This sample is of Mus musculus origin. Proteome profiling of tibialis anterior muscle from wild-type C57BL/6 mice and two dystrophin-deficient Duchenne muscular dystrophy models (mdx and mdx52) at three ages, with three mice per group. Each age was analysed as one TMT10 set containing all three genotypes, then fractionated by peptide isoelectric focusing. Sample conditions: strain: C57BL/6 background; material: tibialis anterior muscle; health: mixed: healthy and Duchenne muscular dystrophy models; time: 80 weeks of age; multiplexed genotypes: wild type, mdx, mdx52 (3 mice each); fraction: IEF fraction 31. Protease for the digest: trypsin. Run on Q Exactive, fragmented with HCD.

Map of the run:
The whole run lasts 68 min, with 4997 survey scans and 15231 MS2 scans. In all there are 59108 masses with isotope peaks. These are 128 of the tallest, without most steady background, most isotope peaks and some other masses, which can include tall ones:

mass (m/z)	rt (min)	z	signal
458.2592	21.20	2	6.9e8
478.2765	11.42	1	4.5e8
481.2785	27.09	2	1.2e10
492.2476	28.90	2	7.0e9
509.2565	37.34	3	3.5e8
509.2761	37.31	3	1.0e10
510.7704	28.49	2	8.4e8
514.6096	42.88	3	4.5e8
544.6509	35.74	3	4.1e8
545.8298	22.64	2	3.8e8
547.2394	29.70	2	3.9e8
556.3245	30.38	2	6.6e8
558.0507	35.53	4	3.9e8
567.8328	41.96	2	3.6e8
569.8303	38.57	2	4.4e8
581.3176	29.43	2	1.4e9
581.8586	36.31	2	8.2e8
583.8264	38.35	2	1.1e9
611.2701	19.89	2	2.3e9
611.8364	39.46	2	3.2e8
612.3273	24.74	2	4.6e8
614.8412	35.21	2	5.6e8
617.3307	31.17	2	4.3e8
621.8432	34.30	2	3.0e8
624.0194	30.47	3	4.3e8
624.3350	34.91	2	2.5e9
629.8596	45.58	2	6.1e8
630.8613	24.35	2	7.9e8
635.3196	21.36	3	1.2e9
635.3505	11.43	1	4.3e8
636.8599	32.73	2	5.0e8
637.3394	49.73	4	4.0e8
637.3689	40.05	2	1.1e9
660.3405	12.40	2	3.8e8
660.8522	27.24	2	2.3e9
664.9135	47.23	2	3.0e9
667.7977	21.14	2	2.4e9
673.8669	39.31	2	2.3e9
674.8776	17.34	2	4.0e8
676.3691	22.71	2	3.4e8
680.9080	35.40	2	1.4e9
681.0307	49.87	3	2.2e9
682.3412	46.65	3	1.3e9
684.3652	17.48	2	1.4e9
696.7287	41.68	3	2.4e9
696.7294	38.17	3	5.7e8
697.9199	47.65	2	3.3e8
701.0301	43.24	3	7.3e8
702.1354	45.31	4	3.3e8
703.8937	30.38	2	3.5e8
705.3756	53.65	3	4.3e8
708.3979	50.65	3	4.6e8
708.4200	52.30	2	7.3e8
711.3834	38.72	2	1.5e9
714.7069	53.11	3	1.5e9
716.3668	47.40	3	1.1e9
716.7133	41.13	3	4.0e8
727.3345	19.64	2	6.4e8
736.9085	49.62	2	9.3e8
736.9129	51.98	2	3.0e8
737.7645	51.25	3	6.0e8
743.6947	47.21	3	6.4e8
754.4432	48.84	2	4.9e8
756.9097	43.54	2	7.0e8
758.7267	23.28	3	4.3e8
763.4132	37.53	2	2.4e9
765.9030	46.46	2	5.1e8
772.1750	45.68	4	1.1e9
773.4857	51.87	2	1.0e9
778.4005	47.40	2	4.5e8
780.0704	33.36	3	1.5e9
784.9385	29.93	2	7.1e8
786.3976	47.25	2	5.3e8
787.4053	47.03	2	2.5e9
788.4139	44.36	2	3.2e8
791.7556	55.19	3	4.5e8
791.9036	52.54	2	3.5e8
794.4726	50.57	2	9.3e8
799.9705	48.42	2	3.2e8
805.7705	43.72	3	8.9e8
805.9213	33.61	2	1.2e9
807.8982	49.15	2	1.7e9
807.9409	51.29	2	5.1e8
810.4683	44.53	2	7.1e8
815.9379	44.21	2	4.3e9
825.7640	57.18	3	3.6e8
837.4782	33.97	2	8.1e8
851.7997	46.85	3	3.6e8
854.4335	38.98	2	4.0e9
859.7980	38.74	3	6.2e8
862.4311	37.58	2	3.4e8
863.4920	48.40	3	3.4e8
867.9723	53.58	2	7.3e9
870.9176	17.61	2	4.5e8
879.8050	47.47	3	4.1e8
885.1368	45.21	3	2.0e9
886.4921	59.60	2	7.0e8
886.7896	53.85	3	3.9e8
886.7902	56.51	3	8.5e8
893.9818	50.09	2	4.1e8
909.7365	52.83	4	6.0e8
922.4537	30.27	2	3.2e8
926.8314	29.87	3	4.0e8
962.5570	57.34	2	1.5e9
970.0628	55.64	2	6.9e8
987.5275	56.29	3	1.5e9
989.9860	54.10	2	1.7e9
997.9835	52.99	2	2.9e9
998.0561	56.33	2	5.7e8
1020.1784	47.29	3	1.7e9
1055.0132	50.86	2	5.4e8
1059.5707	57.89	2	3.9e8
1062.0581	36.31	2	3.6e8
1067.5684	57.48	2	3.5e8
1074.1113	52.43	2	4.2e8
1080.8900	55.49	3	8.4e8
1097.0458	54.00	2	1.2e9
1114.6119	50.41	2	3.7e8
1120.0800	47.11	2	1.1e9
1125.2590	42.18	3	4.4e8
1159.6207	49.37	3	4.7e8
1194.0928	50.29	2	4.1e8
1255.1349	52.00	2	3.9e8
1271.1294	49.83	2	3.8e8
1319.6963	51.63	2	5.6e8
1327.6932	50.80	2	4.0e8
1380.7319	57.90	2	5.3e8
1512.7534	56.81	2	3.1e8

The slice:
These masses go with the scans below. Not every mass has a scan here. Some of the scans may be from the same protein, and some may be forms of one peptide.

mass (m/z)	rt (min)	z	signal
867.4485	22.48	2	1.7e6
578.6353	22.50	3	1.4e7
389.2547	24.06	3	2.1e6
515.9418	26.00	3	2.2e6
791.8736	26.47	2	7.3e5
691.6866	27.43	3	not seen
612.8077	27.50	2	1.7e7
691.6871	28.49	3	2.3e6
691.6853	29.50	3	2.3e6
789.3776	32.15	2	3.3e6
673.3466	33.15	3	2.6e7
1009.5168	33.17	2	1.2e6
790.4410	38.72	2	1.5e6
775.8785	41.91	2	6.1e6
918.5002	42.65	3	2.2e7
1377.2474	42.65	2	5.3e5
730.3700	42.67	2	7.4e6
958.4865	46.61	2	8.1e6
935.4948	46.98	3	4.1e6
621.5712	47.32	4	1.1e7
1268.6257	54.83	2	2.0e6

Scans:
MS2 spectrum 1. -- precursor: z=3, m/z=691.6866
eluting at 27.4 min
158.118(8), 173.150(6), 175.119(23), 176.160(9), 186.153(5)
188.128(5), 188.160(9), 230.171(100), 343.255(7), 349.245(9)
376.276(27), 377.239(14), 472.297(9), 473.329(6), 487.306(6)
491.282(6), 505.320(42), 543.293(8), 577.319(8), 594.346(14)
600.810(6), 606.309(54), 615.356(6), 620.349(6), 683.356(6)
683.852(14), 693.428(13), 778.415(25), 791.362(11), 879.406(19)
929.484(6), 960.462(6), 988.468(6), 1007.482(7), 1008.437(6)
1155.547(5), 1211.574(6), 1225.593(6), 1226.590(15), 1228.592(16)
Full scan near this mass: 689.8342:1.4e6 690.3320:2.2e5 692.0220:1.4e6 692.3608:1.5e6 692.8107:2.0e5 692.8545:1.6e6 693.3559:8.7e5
Peak assignments: 175.119 y1, 929.484 y8, 543.293 y9^2+, 600.810 y10^2+, 343.255 b1, 472.297 b2, 615.356 b3, 988.468 b6, 230.171 whole tag
Proposed peptides:
- [TMT6plex]-LEE[Methyl]EEDRGQQLQAER	35%
- none of these	65%

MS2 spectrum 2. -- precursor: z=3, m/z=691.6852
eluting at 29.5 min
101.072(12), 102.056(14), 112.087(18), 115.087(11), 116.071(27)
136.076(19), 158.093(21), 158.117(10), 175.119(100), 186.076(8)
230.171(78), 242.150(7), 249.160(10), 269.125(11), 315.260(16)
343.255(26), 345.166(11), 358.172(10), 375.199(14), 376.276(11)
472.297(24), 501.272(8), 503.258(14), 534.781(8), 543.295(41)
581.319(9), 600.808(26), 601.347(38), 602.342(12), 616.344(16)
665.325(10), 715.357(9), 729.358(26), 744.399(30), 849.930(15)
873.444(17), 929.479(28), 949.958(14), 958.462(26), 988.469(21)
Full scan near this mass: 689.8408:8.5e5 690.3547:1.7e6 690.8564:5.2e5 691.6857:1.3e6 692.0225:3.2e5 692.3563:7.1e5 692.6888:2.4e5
Peak assignments: 175.119 y1, 375.199 y3, 503.258 y4, 616.344 y5, 744.399 y6, 929.479 y8, 543.295 y9^2+, 600.808 y10^2+, 343.255 b1, 472.297 b2, 873.444 b5, 988.469 b6, 665.325 b9^2+, 729.358 b10^2+, 849.930 b12^2+, 158.093 y1-NH3, 358.172 y3-NH3, 534.781 y9-NH3^2+, 315.260 a1, 242.150 QL internal, 101.072 imm(Q), 102.056 imm(E), 112.087 imm(R-NH3), 230.171 whole tag
Proposed peptides:
- [TMT6plex]-LEEEE[Methyl]DRGQQLQAER	50%
- [TMT6plex]-LEEE[Methyl]EDRGQQLQAER	40%

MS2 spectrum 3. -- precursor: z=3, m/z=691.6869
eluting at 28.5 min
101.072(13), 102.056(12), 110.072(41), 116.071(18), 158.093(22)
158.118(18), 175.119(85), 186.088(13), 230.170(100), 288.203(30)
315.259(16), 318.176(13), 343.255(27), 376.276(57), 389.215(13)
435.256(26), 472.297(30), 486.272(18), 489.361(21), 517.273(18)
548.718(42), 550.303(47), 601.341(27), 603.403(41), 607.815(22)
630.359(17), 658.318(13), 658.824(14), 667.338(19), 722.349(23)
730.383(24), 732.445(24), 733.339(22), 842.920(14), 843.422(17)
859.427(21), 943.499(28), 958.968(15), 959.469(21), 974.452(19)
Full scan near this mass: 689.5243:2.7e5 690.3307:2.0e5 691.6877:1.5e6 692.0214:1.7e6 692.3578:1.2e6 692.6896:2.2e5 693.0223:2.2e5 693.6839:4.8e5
Peak assignments: 175.119 y1, 318.176 y2, 389.215 y3, 517.273 y4, 630.359 y5, 943.499 y8, 550.303 y9^2+, 607.815 y10^2+, 343.255 b1, 472.297 b2, 601.341 b3, 730.383 b4, 859.427 b5, 974.452 b6, 658.318 b9^2+, 722.349 b10^2+, 842.920 b12^2+, 158.093 y1-NH3, 315.259 a1, 186.088 GQ internal, 101.072 imm(Q), 102.056 imm(E), 230.170 whole tag, 658.824 b9^2+ iso1, 843.422 b12^2+ iso1
Proposed peptides:
- [TMT6plex]-LEEEEDRGQQLQAE[Methyl]R	90%

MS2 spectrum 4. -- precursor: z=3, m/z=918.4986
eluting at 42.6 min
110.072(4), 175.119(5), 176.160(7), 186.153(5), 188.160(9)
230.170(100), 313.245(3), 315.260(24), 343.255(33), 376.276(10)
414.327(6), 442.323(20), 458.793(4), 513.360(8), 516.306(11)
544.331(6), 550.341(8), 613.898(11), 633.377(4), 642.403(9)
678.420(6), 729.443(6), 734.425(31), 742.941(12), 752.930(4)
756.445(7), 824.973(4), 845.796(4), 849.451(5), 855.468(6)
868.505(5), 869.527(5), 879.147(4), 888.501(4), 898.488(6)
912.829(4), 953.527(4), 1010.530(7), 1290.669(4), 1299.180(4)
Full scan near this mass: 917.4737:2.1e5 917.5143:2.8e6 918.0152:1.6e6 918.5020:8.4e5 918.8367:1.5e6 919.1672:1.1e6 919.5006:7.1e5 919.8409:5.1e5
Peak assignments: 734.425 y5, 849.451 y6, 343.255 b1, 442.323 b2, 513.360 b3, 642.403 b4, 756.445 b5, 869.527 b6, 613.898 b7^2+, 678.420 b8^2+, 742.941 b9^2+, 888.501 b11^2+, 1010.530 b13^2+, 315.260 a1, 414.327 a2, 912.829 parent-NH3^3+, 544.331 GK[TMT6plex]E internal, 230.170 whole tag
Proposed peptides:
- [TMT6plex]-LVAENLK[TMT6plex]EEYQEDGK[TMT6plex]EAT	99%

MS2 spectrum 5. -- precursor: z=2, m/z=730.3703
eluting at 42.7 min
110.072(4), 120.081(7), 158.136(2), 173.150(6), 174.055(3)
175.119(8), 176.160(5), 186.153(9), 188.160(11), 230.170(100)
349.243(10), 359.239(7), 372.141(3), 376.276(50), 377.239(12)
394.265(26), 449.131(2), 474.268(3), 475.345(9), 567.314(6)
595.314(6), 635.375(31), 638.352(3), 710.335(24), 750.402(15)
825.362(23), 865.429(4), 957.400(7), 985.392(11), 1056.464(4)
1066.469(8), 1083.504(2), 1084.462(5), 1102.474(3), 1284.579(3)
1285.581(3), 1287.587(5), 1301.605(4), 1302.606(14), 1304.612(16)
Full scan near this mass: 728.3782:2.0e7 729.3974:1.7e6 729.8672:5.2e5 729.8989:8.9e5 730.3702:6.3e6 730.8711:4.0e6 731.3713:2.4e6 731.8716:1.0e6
Peak assignments: 376.276 y1, 475.345 y2, 635.375 y3, 750.402 y4, 865.429 y5, 1083.504 y6, 377.239 b1, 595.314 b2, 710.335 b3, 825.362 b4, 985.392 b5, 1084.462 b6, 349.243 a1, 567.314 a2, 957.400 a5, 1056.464 a6, 449.131 W[Dioxidation]DD internal, 120.081 imm(F), 230.170 whole tag
Proposed peptides:
- [TMT6plex]-FW[Dioxidation]DDC[Carbamidomethyl]VK[TMT6plex]	90%

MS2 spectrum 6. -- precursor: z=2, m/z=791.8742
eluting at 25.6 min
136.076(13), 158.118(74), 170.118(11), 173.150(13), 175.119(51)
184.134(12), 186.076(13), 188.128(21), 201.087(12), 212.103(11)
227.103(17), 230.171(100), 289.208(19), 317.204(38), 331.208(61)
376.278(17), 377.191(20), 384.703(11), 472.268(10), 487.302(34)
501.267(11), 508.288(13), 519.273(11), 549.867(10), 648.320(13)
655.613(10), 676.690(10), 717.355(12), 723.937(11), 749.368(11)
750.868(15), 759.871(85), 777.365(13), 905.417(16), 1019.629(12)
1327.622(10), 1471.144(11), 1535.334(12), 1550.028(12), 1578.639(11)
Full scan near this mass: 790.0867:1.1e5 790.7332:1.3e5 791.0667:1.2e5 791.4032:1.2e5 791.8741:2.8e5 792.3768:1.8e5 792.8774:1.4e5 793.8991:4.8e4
Peak assignments: 175.119 y1, 331.208 y3, 317.204 b1, 519.273 b2, 648.320 b3, 777.365 b4, 905.417 b5, 501.267 b2-H2O, 289.208 a1, 749.368 a4, 759.871 parent-CH4SO^2+, 230.171 whole tag
Proposed peptides:
- [TMT6plex]-SW[Oxidation]EEQM[Oxidation]AEVGR	90%

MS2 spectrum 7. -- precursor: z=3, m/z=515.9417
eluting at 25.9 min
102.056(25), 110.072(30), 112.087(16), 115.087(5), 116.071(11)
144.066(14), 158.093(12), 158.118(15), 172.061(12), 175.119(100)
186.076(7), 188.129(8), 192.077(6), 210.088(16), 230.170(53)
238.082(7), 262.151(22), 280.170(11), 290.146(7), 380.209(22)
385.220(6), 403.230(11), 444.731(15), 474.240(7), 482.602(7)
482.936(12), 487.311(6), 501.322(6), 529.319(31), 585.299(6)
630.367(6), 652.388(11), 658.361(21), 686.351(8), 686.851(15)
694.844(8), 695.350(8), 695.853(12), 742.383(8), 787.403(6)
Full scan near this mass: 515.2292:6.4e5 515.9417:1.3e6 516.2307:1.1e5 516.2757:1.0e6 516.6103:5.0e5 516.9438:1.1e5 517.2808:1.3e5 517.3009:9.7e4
Peak assignments: 175.119 y1, 290.146 y2, 403.230 y3, 280.170 y4^2+, 380.209 y6^2+, 444.731 y7^2+, 529.319 b2, 658.361 b3, 787.403 b4, 686.351 b9^2+, 158.093 y1-NH3, 385.220 y3-H2O, 742.383 y6-NH3, 501.322 a2, 630.367 a3, 102.056 imm(E), 112.087 imm(R-NH3), 230.170 whole tag
Proposed peptides:
- [TMT6plex]-AK[Succinyl]EEAERLDR	90%

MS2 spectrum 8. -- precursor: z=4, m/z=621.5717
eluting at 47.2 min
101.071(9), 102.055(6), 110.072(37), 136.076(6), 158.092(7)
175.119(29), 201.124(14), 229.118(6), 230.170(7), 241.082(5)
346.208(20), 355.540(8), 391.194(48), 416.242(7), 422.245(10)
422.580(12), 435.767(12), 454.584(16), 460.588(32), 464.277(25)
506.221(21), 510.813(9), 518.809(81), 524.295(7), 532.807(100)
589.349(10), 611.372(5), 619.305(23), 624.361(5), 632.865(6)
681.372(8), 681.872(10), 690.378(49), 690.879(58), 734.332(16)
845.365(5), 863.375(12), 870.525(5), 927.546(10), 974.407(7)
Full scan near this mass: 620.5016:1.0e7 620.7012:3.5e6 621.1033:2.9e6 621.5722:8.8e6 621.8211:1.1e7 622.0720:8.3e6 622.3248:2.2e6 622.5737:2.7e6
Peak assignments: 175.119 y1, 391.194 y3, 506.221 y4, 619.305 y5, 734.332 y6, 863.375 y7, 870.525 b5, 435.767 b5^2+, 927.546 b6, 464.277 b6^2+, 532.807 b7^2+, 355.540 b7^3+, 589.349 b8^2+, 632.865 b9^2+, 422.245 b9^3+, 690.378 b10^2+, 460.588 b10^3+, 158.092 y1-NH3, 845.365 y7-H2O, 974.407 y8-NH3, 611.372 b3-NH3, 524.295 b7-NH3^2+, 681.372 b10-H2O^2+, 201.124 IS internal, 229.118 DL internal, 101.071 imm(Q), 102.055 imm(E), 110.072 imm(H), 230.170 whole tag, 422.580 b9^3+ iso1, 681.872 b10-H2O^2+ iso1, 690.879 b10^2+ iso1
Proposed peptides:
- [TMT6plex]-IRELEGHISDLQEDLDSER	99%

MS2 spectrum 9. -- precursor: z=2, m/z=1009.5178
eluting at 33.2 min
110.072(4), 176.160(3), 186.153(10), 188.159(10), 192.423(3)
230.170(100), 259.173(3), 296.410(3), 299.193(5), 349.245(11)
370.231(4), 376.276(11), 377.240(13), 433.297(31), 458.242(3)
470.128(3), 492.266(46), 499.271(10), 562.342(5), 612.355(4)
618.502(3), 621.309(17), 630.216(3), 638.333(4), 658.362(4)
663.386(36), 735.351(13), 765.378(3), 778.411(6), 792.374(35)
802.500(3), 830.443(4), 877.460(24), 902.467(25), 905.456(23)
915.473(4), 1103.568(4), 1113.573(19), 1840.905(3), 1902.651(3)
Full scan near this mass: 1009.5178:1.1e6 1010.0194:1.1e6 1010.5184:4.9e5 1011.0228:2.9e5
Peak assignments: 376.276 y1, 433.297 y2, 562.342 y3, 663.386 y4, 778.411 y5, 915.473 y6, 1113.573 y8, 377.240 b1, 492.266 b2, 621.309 b3, 735.351 b4, 792.374 b5, 905.456 b6, 349.245 a1, 877.460 a6, 110.072 imm(H), 230.170 whole tag
Proposed peptides:
- [TMT6plex]-FDENGLPTHDTEGK[TMT6plex]	99%

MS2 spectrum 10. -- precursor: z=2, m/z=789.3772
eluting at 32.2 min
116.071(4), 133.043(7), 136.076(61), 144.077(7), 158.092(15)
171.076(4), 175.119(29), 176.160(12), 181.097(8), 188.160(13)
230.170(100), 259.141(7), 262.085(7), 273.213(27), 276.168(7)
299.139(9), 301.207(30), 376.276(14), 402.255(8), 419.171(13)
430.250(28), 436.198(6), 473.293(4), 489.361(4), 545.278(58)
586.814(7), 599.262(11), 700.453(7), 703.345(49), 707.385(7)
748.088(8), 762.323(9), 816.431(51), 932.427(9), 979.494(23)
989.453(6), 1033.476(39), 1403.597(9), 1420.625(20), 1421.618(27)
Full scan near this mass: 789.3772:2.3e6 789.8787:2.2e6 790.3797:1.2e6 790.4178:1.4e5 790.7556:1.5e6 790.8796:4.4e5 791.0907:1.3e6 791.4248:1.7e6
Peak assignments: 175.119 y1, 276.168 y2, 436.198 y3, 599.262 y4, 762.323 y5, 932.427 y7, 1033.476 y8, 301.207 b1, 430.250 b2, 545.278 b3, 703.345 b5, 816.431 b6, 979.494 b7, 158.092 y1-NH3, 259.141 y2-NH3, 419.171 y3-NH3, 273.213 a1, 402.255 a2, 262.085 C[Carbamidomethyl]T internal, 133.043 imm(C(cam)), 136.076 imm(Y), 230.170 whole tag
Proposed peptides:
- [TMT6plex]-AEDTGIYYC[Carbamidomethyl]TR	99%

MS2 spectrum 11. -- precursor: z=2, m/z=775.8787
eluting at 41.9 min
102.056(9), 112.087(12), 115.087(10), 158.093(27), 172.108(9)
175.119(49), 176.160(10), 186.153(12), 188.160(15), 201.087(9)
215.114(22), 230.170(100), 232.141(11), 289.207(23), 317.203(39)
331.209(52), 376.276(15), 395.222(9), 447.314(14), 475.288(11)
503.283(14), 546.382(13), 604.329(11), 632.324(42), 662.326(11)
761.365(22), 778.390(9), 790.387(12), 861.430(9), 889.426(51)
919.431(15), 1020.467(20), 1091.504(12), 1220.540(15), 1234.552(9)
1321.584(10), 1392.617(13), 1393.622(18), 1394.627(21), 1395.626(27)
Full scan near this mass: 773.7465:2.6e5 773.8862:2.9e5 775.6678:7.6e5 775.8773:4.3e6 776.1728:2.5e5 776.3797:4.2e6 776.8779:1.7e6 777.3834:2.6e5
Against scan 6, this peptide measures about 31.99 Da lighter. Shared peaks include that scan's b1, y1 and y3.
Peak assignments: 175.119 y1, 232.141 y2, 331.209 y3, 662.326 y6, 790.387 y7, 919.431 y8, 1234.552 y10, 317.203 b1, 503.283 b2, 632.324 b3, 761.365 b4, 889.426 b5, 1020.467 b6, 1091.504 b7, 1220.540 b8, 158.093 y1-NH3, 215.114 y2-NH3, 289.207 a1, 475.288 a2, 604.329 a3, 861.430 a5, 201.087 AE internal, 102.056 imm(E), 112.087 imm(R-NH3), 230.170 whole tag
Proposed peptides:
- [TMT6plex]-SWEEQMAEVGR	99%

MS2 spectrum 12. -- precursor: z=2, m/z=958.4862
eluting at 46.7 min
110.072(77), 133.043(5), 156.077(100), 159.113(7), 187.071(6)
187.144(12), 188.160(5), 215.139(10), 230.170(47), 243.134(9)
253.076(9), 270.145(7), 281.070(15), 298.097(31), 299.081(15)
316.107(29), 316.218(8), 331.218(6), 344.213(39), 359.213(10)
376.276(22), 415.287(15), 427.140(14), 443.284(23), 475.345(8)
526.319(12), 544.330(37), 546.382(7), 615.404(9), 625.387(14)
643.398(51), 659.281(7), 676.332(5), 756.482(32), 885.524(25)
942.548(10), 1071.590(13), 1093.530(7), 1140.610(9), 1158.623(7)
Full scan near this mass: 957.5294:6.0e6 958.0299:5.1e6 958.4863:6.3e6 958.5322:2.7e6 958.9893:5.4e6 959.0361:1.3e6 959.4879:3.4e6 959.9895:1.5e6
Peak assignments: 156.077 y1, 316.107 y2, 659.281 y5, 344.213 b1, 443.284 b2, 544.330 b3, 643.398 b4, 756.482 b5, 885.524 b6, 942.548 b7, 1071.590 b8, 1158.623 b9, 298.097 y2-H2O, 427.140 y3-H2O, 526.319 b3-H2O, 625.387 b4-H2O, 1140.610 b9-H2O, 316.218 a1, 415.287 a2, 615.404 a4, 187.071 EG internal, 187.144 TL-CO internal, 215.139 TL internal, 243.134 IE internal, 110.072 imm(H), 133.043 imm(C(cam)), 230.170 whole tag
Proposed peptides:
- [TMT6plex]-NVTVIEGESVTLEC[Carbamidomethyl]H	99%

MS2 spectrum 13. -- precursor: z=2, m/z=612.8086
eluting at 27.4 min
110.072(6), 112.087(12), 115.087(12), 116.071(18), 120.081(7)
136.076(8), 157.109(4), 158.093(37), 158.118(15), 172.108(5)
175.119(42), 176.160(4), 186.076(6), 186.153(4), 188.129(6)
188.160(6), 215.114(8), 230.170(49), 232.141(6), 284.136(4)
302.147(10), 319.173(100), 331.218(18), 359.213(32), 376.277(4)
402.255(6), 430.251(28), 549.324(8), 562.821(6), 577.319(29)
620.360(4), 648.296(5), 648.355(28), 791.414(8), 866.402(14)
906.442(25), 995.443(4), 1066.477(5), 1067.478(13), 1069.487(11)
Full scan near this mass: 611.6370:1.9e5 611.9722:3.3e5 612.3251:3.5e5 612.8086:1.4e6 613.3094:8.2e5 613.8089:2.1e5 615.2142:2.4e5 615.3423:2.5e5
Peak assignments: 175.119 y1, 232.141 y2, 319.173 y3, 648.296 y6, 866.402 y8, 359.213 b1, 430.251 b2, 577.319 b3, 648.355 b4, 791.414 b5, 906.442 b6, 157.109 y1-H2O, 158.093 y1-NH3, 215.114 y2-NH3, 302.147 y3-NH3, 331.218 a1, 402.255 a2, 549.324 a3, 620.360 a4, 112.087 imm(R-NH3), 120.081 imm(F), 230.170 whole tag
Proposed peptides:
- [TMT6plex]-EAFAE[Methyl]DSGR	90%

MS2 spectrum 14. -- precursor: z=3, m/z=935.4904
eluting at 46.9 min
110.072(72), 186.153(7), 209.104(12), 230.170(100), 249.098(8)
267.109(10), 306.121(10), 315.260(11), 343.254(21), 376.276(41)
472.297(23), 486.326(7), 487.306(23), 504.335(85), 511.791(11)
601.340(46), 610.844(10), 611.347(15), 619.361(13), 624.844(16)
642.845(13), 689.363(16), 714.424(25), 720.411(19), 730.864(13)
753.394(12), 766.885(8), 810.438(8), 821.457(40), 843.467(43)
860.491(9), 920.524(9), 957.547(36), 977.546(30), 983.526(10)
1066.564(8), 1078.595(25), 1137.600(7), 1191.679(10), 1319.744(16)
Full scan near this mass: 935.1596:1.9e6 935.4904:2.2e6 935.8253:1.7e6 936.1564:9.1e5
Peak assignments: 376.276 y1, 504.335 y2, 619.361 y3, 720.411 y4, 821.457 y5, 920.524 y6, 977.546 y7, 1078.595 y8, 1191.679 y9, 1319.744 y11, 343.254 b1, 472.297 b2, 601.340 b3, 714.424 b4, 843.467 b5, 486.326 y2-H2O, 487.306 y2-NH3, 315.260 a1, 209.104 AH internal, 249.098 HE-H2O internal, 267.109 HE internal, 110.072 imm(H), 230.170 whole tag
Proposed peptides:
- [TMT6plex]-IEELERM[Oxidation]AHEGALTGVTTDQK[TMT6plex] picked at isotope +2	90%

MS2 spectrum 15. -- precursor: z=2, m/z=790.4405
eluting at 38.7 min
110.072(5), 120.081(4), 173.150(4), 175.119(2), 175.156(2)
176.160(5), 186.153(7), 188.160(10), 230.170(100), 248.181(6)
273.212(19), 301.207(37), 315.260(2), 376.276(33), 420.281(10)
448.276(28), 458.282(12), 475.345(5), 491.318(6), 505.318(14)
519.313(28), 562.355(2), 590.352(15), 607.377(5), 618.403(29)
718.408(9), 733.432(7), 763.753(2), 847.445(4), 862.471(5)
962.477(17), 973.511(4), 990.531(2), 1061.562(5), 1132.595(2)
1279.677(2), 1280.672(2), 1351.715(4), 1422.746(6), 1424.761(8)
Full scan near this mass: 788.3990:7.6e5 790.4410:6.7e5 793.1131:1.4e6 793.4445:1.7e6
Peak assignments: 376.276 y1, 505.318 y2, 618.403 y3, 733.432 y4, 862.471 y5, 990.531 y6, 1061.562 y7, 1132.595 y8, 1279.677 y9, 301.207 b1, 448.276 b2, 519.313 b3, 590.352 b4, 718.408 b5, 847.445 b6, 962.477 b7, 973.511 y6-NH3, 273.212 a1, 420.281 a2, 491.318 a3, 562.355 a4, 120.081 imm(F), 230.170 whole tag, 1280.672 y9 iso1
Proposed peptides:
- [TMT6plex]-AFAAQEDLEK[TMT6plex]	99%

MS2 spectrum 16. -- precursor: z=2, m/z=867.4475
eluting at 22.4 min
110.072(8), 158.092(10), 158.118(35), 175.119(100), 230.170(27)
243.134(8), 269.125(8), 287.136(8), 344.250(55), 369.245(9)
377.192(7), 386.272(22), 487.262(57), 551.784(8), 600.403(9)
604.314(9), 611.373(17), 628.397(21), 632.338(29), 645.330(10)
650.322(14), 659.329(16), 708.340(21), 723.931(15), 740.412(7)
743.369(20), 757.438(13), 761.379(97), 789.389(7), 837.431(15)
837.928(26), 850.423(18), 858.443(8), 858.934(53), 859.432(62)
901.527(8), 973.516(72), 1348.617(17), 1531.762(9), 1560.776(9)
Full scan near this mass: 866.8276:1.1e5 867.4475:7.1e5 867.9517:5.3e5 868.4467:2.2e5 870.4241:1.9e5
Peak assignments: 175.119 y1, 632.338 y5, 761.379 y6, 1348.617 y11, 386.272 b1, 628.397 b3, 757.438 b4, 973.516 b6, 487.262 b6^2+, 551.784 b7^2+, 659.329 b9^2+, 158.092 y1-NH3, 287.136 y2-NH3, 743.369 y6-H2O, 611.373 b3-NH3, 740.412 b4-NH3, 650.322 b9-H2O^2+, 600.403 a3, 858.443 parent-H2O^2+, 858.934 parent-NH3^2+, 243.134 LE internal, 230.170 whole tag, 859.432 parent-NH3^2+ iso1
Proposed peptides:
- [TMT6plex]-RLEETDESQLER	99%

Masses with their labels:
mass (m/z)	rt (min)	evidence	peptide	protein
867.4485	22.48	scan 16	[TMT6plex]-RLEETDESQLER	Ttn
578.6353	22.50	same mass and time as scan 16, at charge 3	[TMT6plex]-RLEETDESQLER	Ttn
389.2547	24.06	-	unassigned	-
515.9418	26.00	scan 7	[TMT6plex]-AK[Succinyl]EEAERLDR	Rdx
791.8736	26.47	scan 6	[TMT6plex]-SW[Oxidation]EEQM[Oxidation]AEVGR	Tfam
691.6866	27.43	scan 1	[TMT6plex]-LEE[Methyl]EEDRGQQLQAER (only a guess)	a variant or close relative of Myh11, if the peptide is right
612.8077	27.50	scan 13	[TMT6plex]-EAFAE[Methyl]DSGR	Ttn
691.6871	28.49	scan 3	[TMT6plex]-LEEEEDRGQQLQAE[Methyl]R	a variant or close relative of Myh11
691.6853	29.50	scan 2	[TMT6plex]-LEEEE[Methyl]DRGQQLQAER (site uncertain)	a variant or close relative of Myh11
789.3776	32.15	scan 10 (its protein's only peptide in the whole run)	[TMT6plex]-AEDTGIYYC[Carbamidomethyl]TR	Ig heavy chain V-III region HPC76 (P01804) (rests on one peptide)
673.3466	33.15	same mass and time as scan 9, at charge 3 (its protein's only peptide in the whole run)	[TMT6plex]-FDENGLPTHDTEGK[TMT6plex]	Cars1 (rests on one peptide)
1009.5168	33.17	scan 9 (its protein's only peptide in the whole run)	[TMT6plex]-FDENGLPTHDTEGK[TMT6plex]	Cars1 (rests on one peptide)
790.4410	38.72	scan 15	[TMT6plex]-AFAAQEDLEK[TMT6plex]	Rdx
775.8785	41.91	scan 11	[TMT6plex]-SWEEQMAEVGR	Tfam
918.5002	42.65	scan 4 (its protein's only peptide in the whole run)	[TMT6plex]-LVAENLK[TMT6plex]EEYQEDGK[TMT6plex]EAT	Ano10 (rests on one peptide)
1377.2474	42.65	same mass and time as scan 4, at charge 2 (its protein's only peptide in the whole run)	[TMT6plex]-LVAENLK[TMT6plex]EEYQEDGK[TMT6plex]EAT	Ano10 (rests on one peptide)
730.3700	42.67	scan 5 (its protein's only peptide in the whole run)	[TMT6plex]-FW[Dioxidation]DDC[Carbamidomethyl]VK[TMT6plex]	Slc27a1 (rests on one peptide)
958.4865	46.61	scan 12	[TMT6plex]-NVTVIEGESVTLEC[Carbamidomethyl]H	Ttn
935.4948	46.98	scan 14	[TMT6plex]-IEELERM[Oxidation]AHEGALTGVTTDQK[TMT6plex] picked at isotope +2	Ttn
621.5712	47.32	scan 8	[TMT6plex]-IRELEGHISDLQEDLDSER	Myh11
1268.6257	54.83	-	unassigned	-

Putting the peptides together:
- Scans 2, 3 and 8: 2 peptides of Myosin-11 (Myh11, O08638) or of its close relatives. Scan 1 may belong here too.
- Scans 7 and 15: 2 peptides of Radixin (Rdx, P26043). These scans cover residues 382-391 and 449-458 of its 583 residues.
- Scans 12, 13, 14 and 16: 4 peptides of Titin (Ttn, A2ASS6). These scans cover residues 954-968, 1007-1015, 1448-1459 and 1822-1842 of its 35213 residues.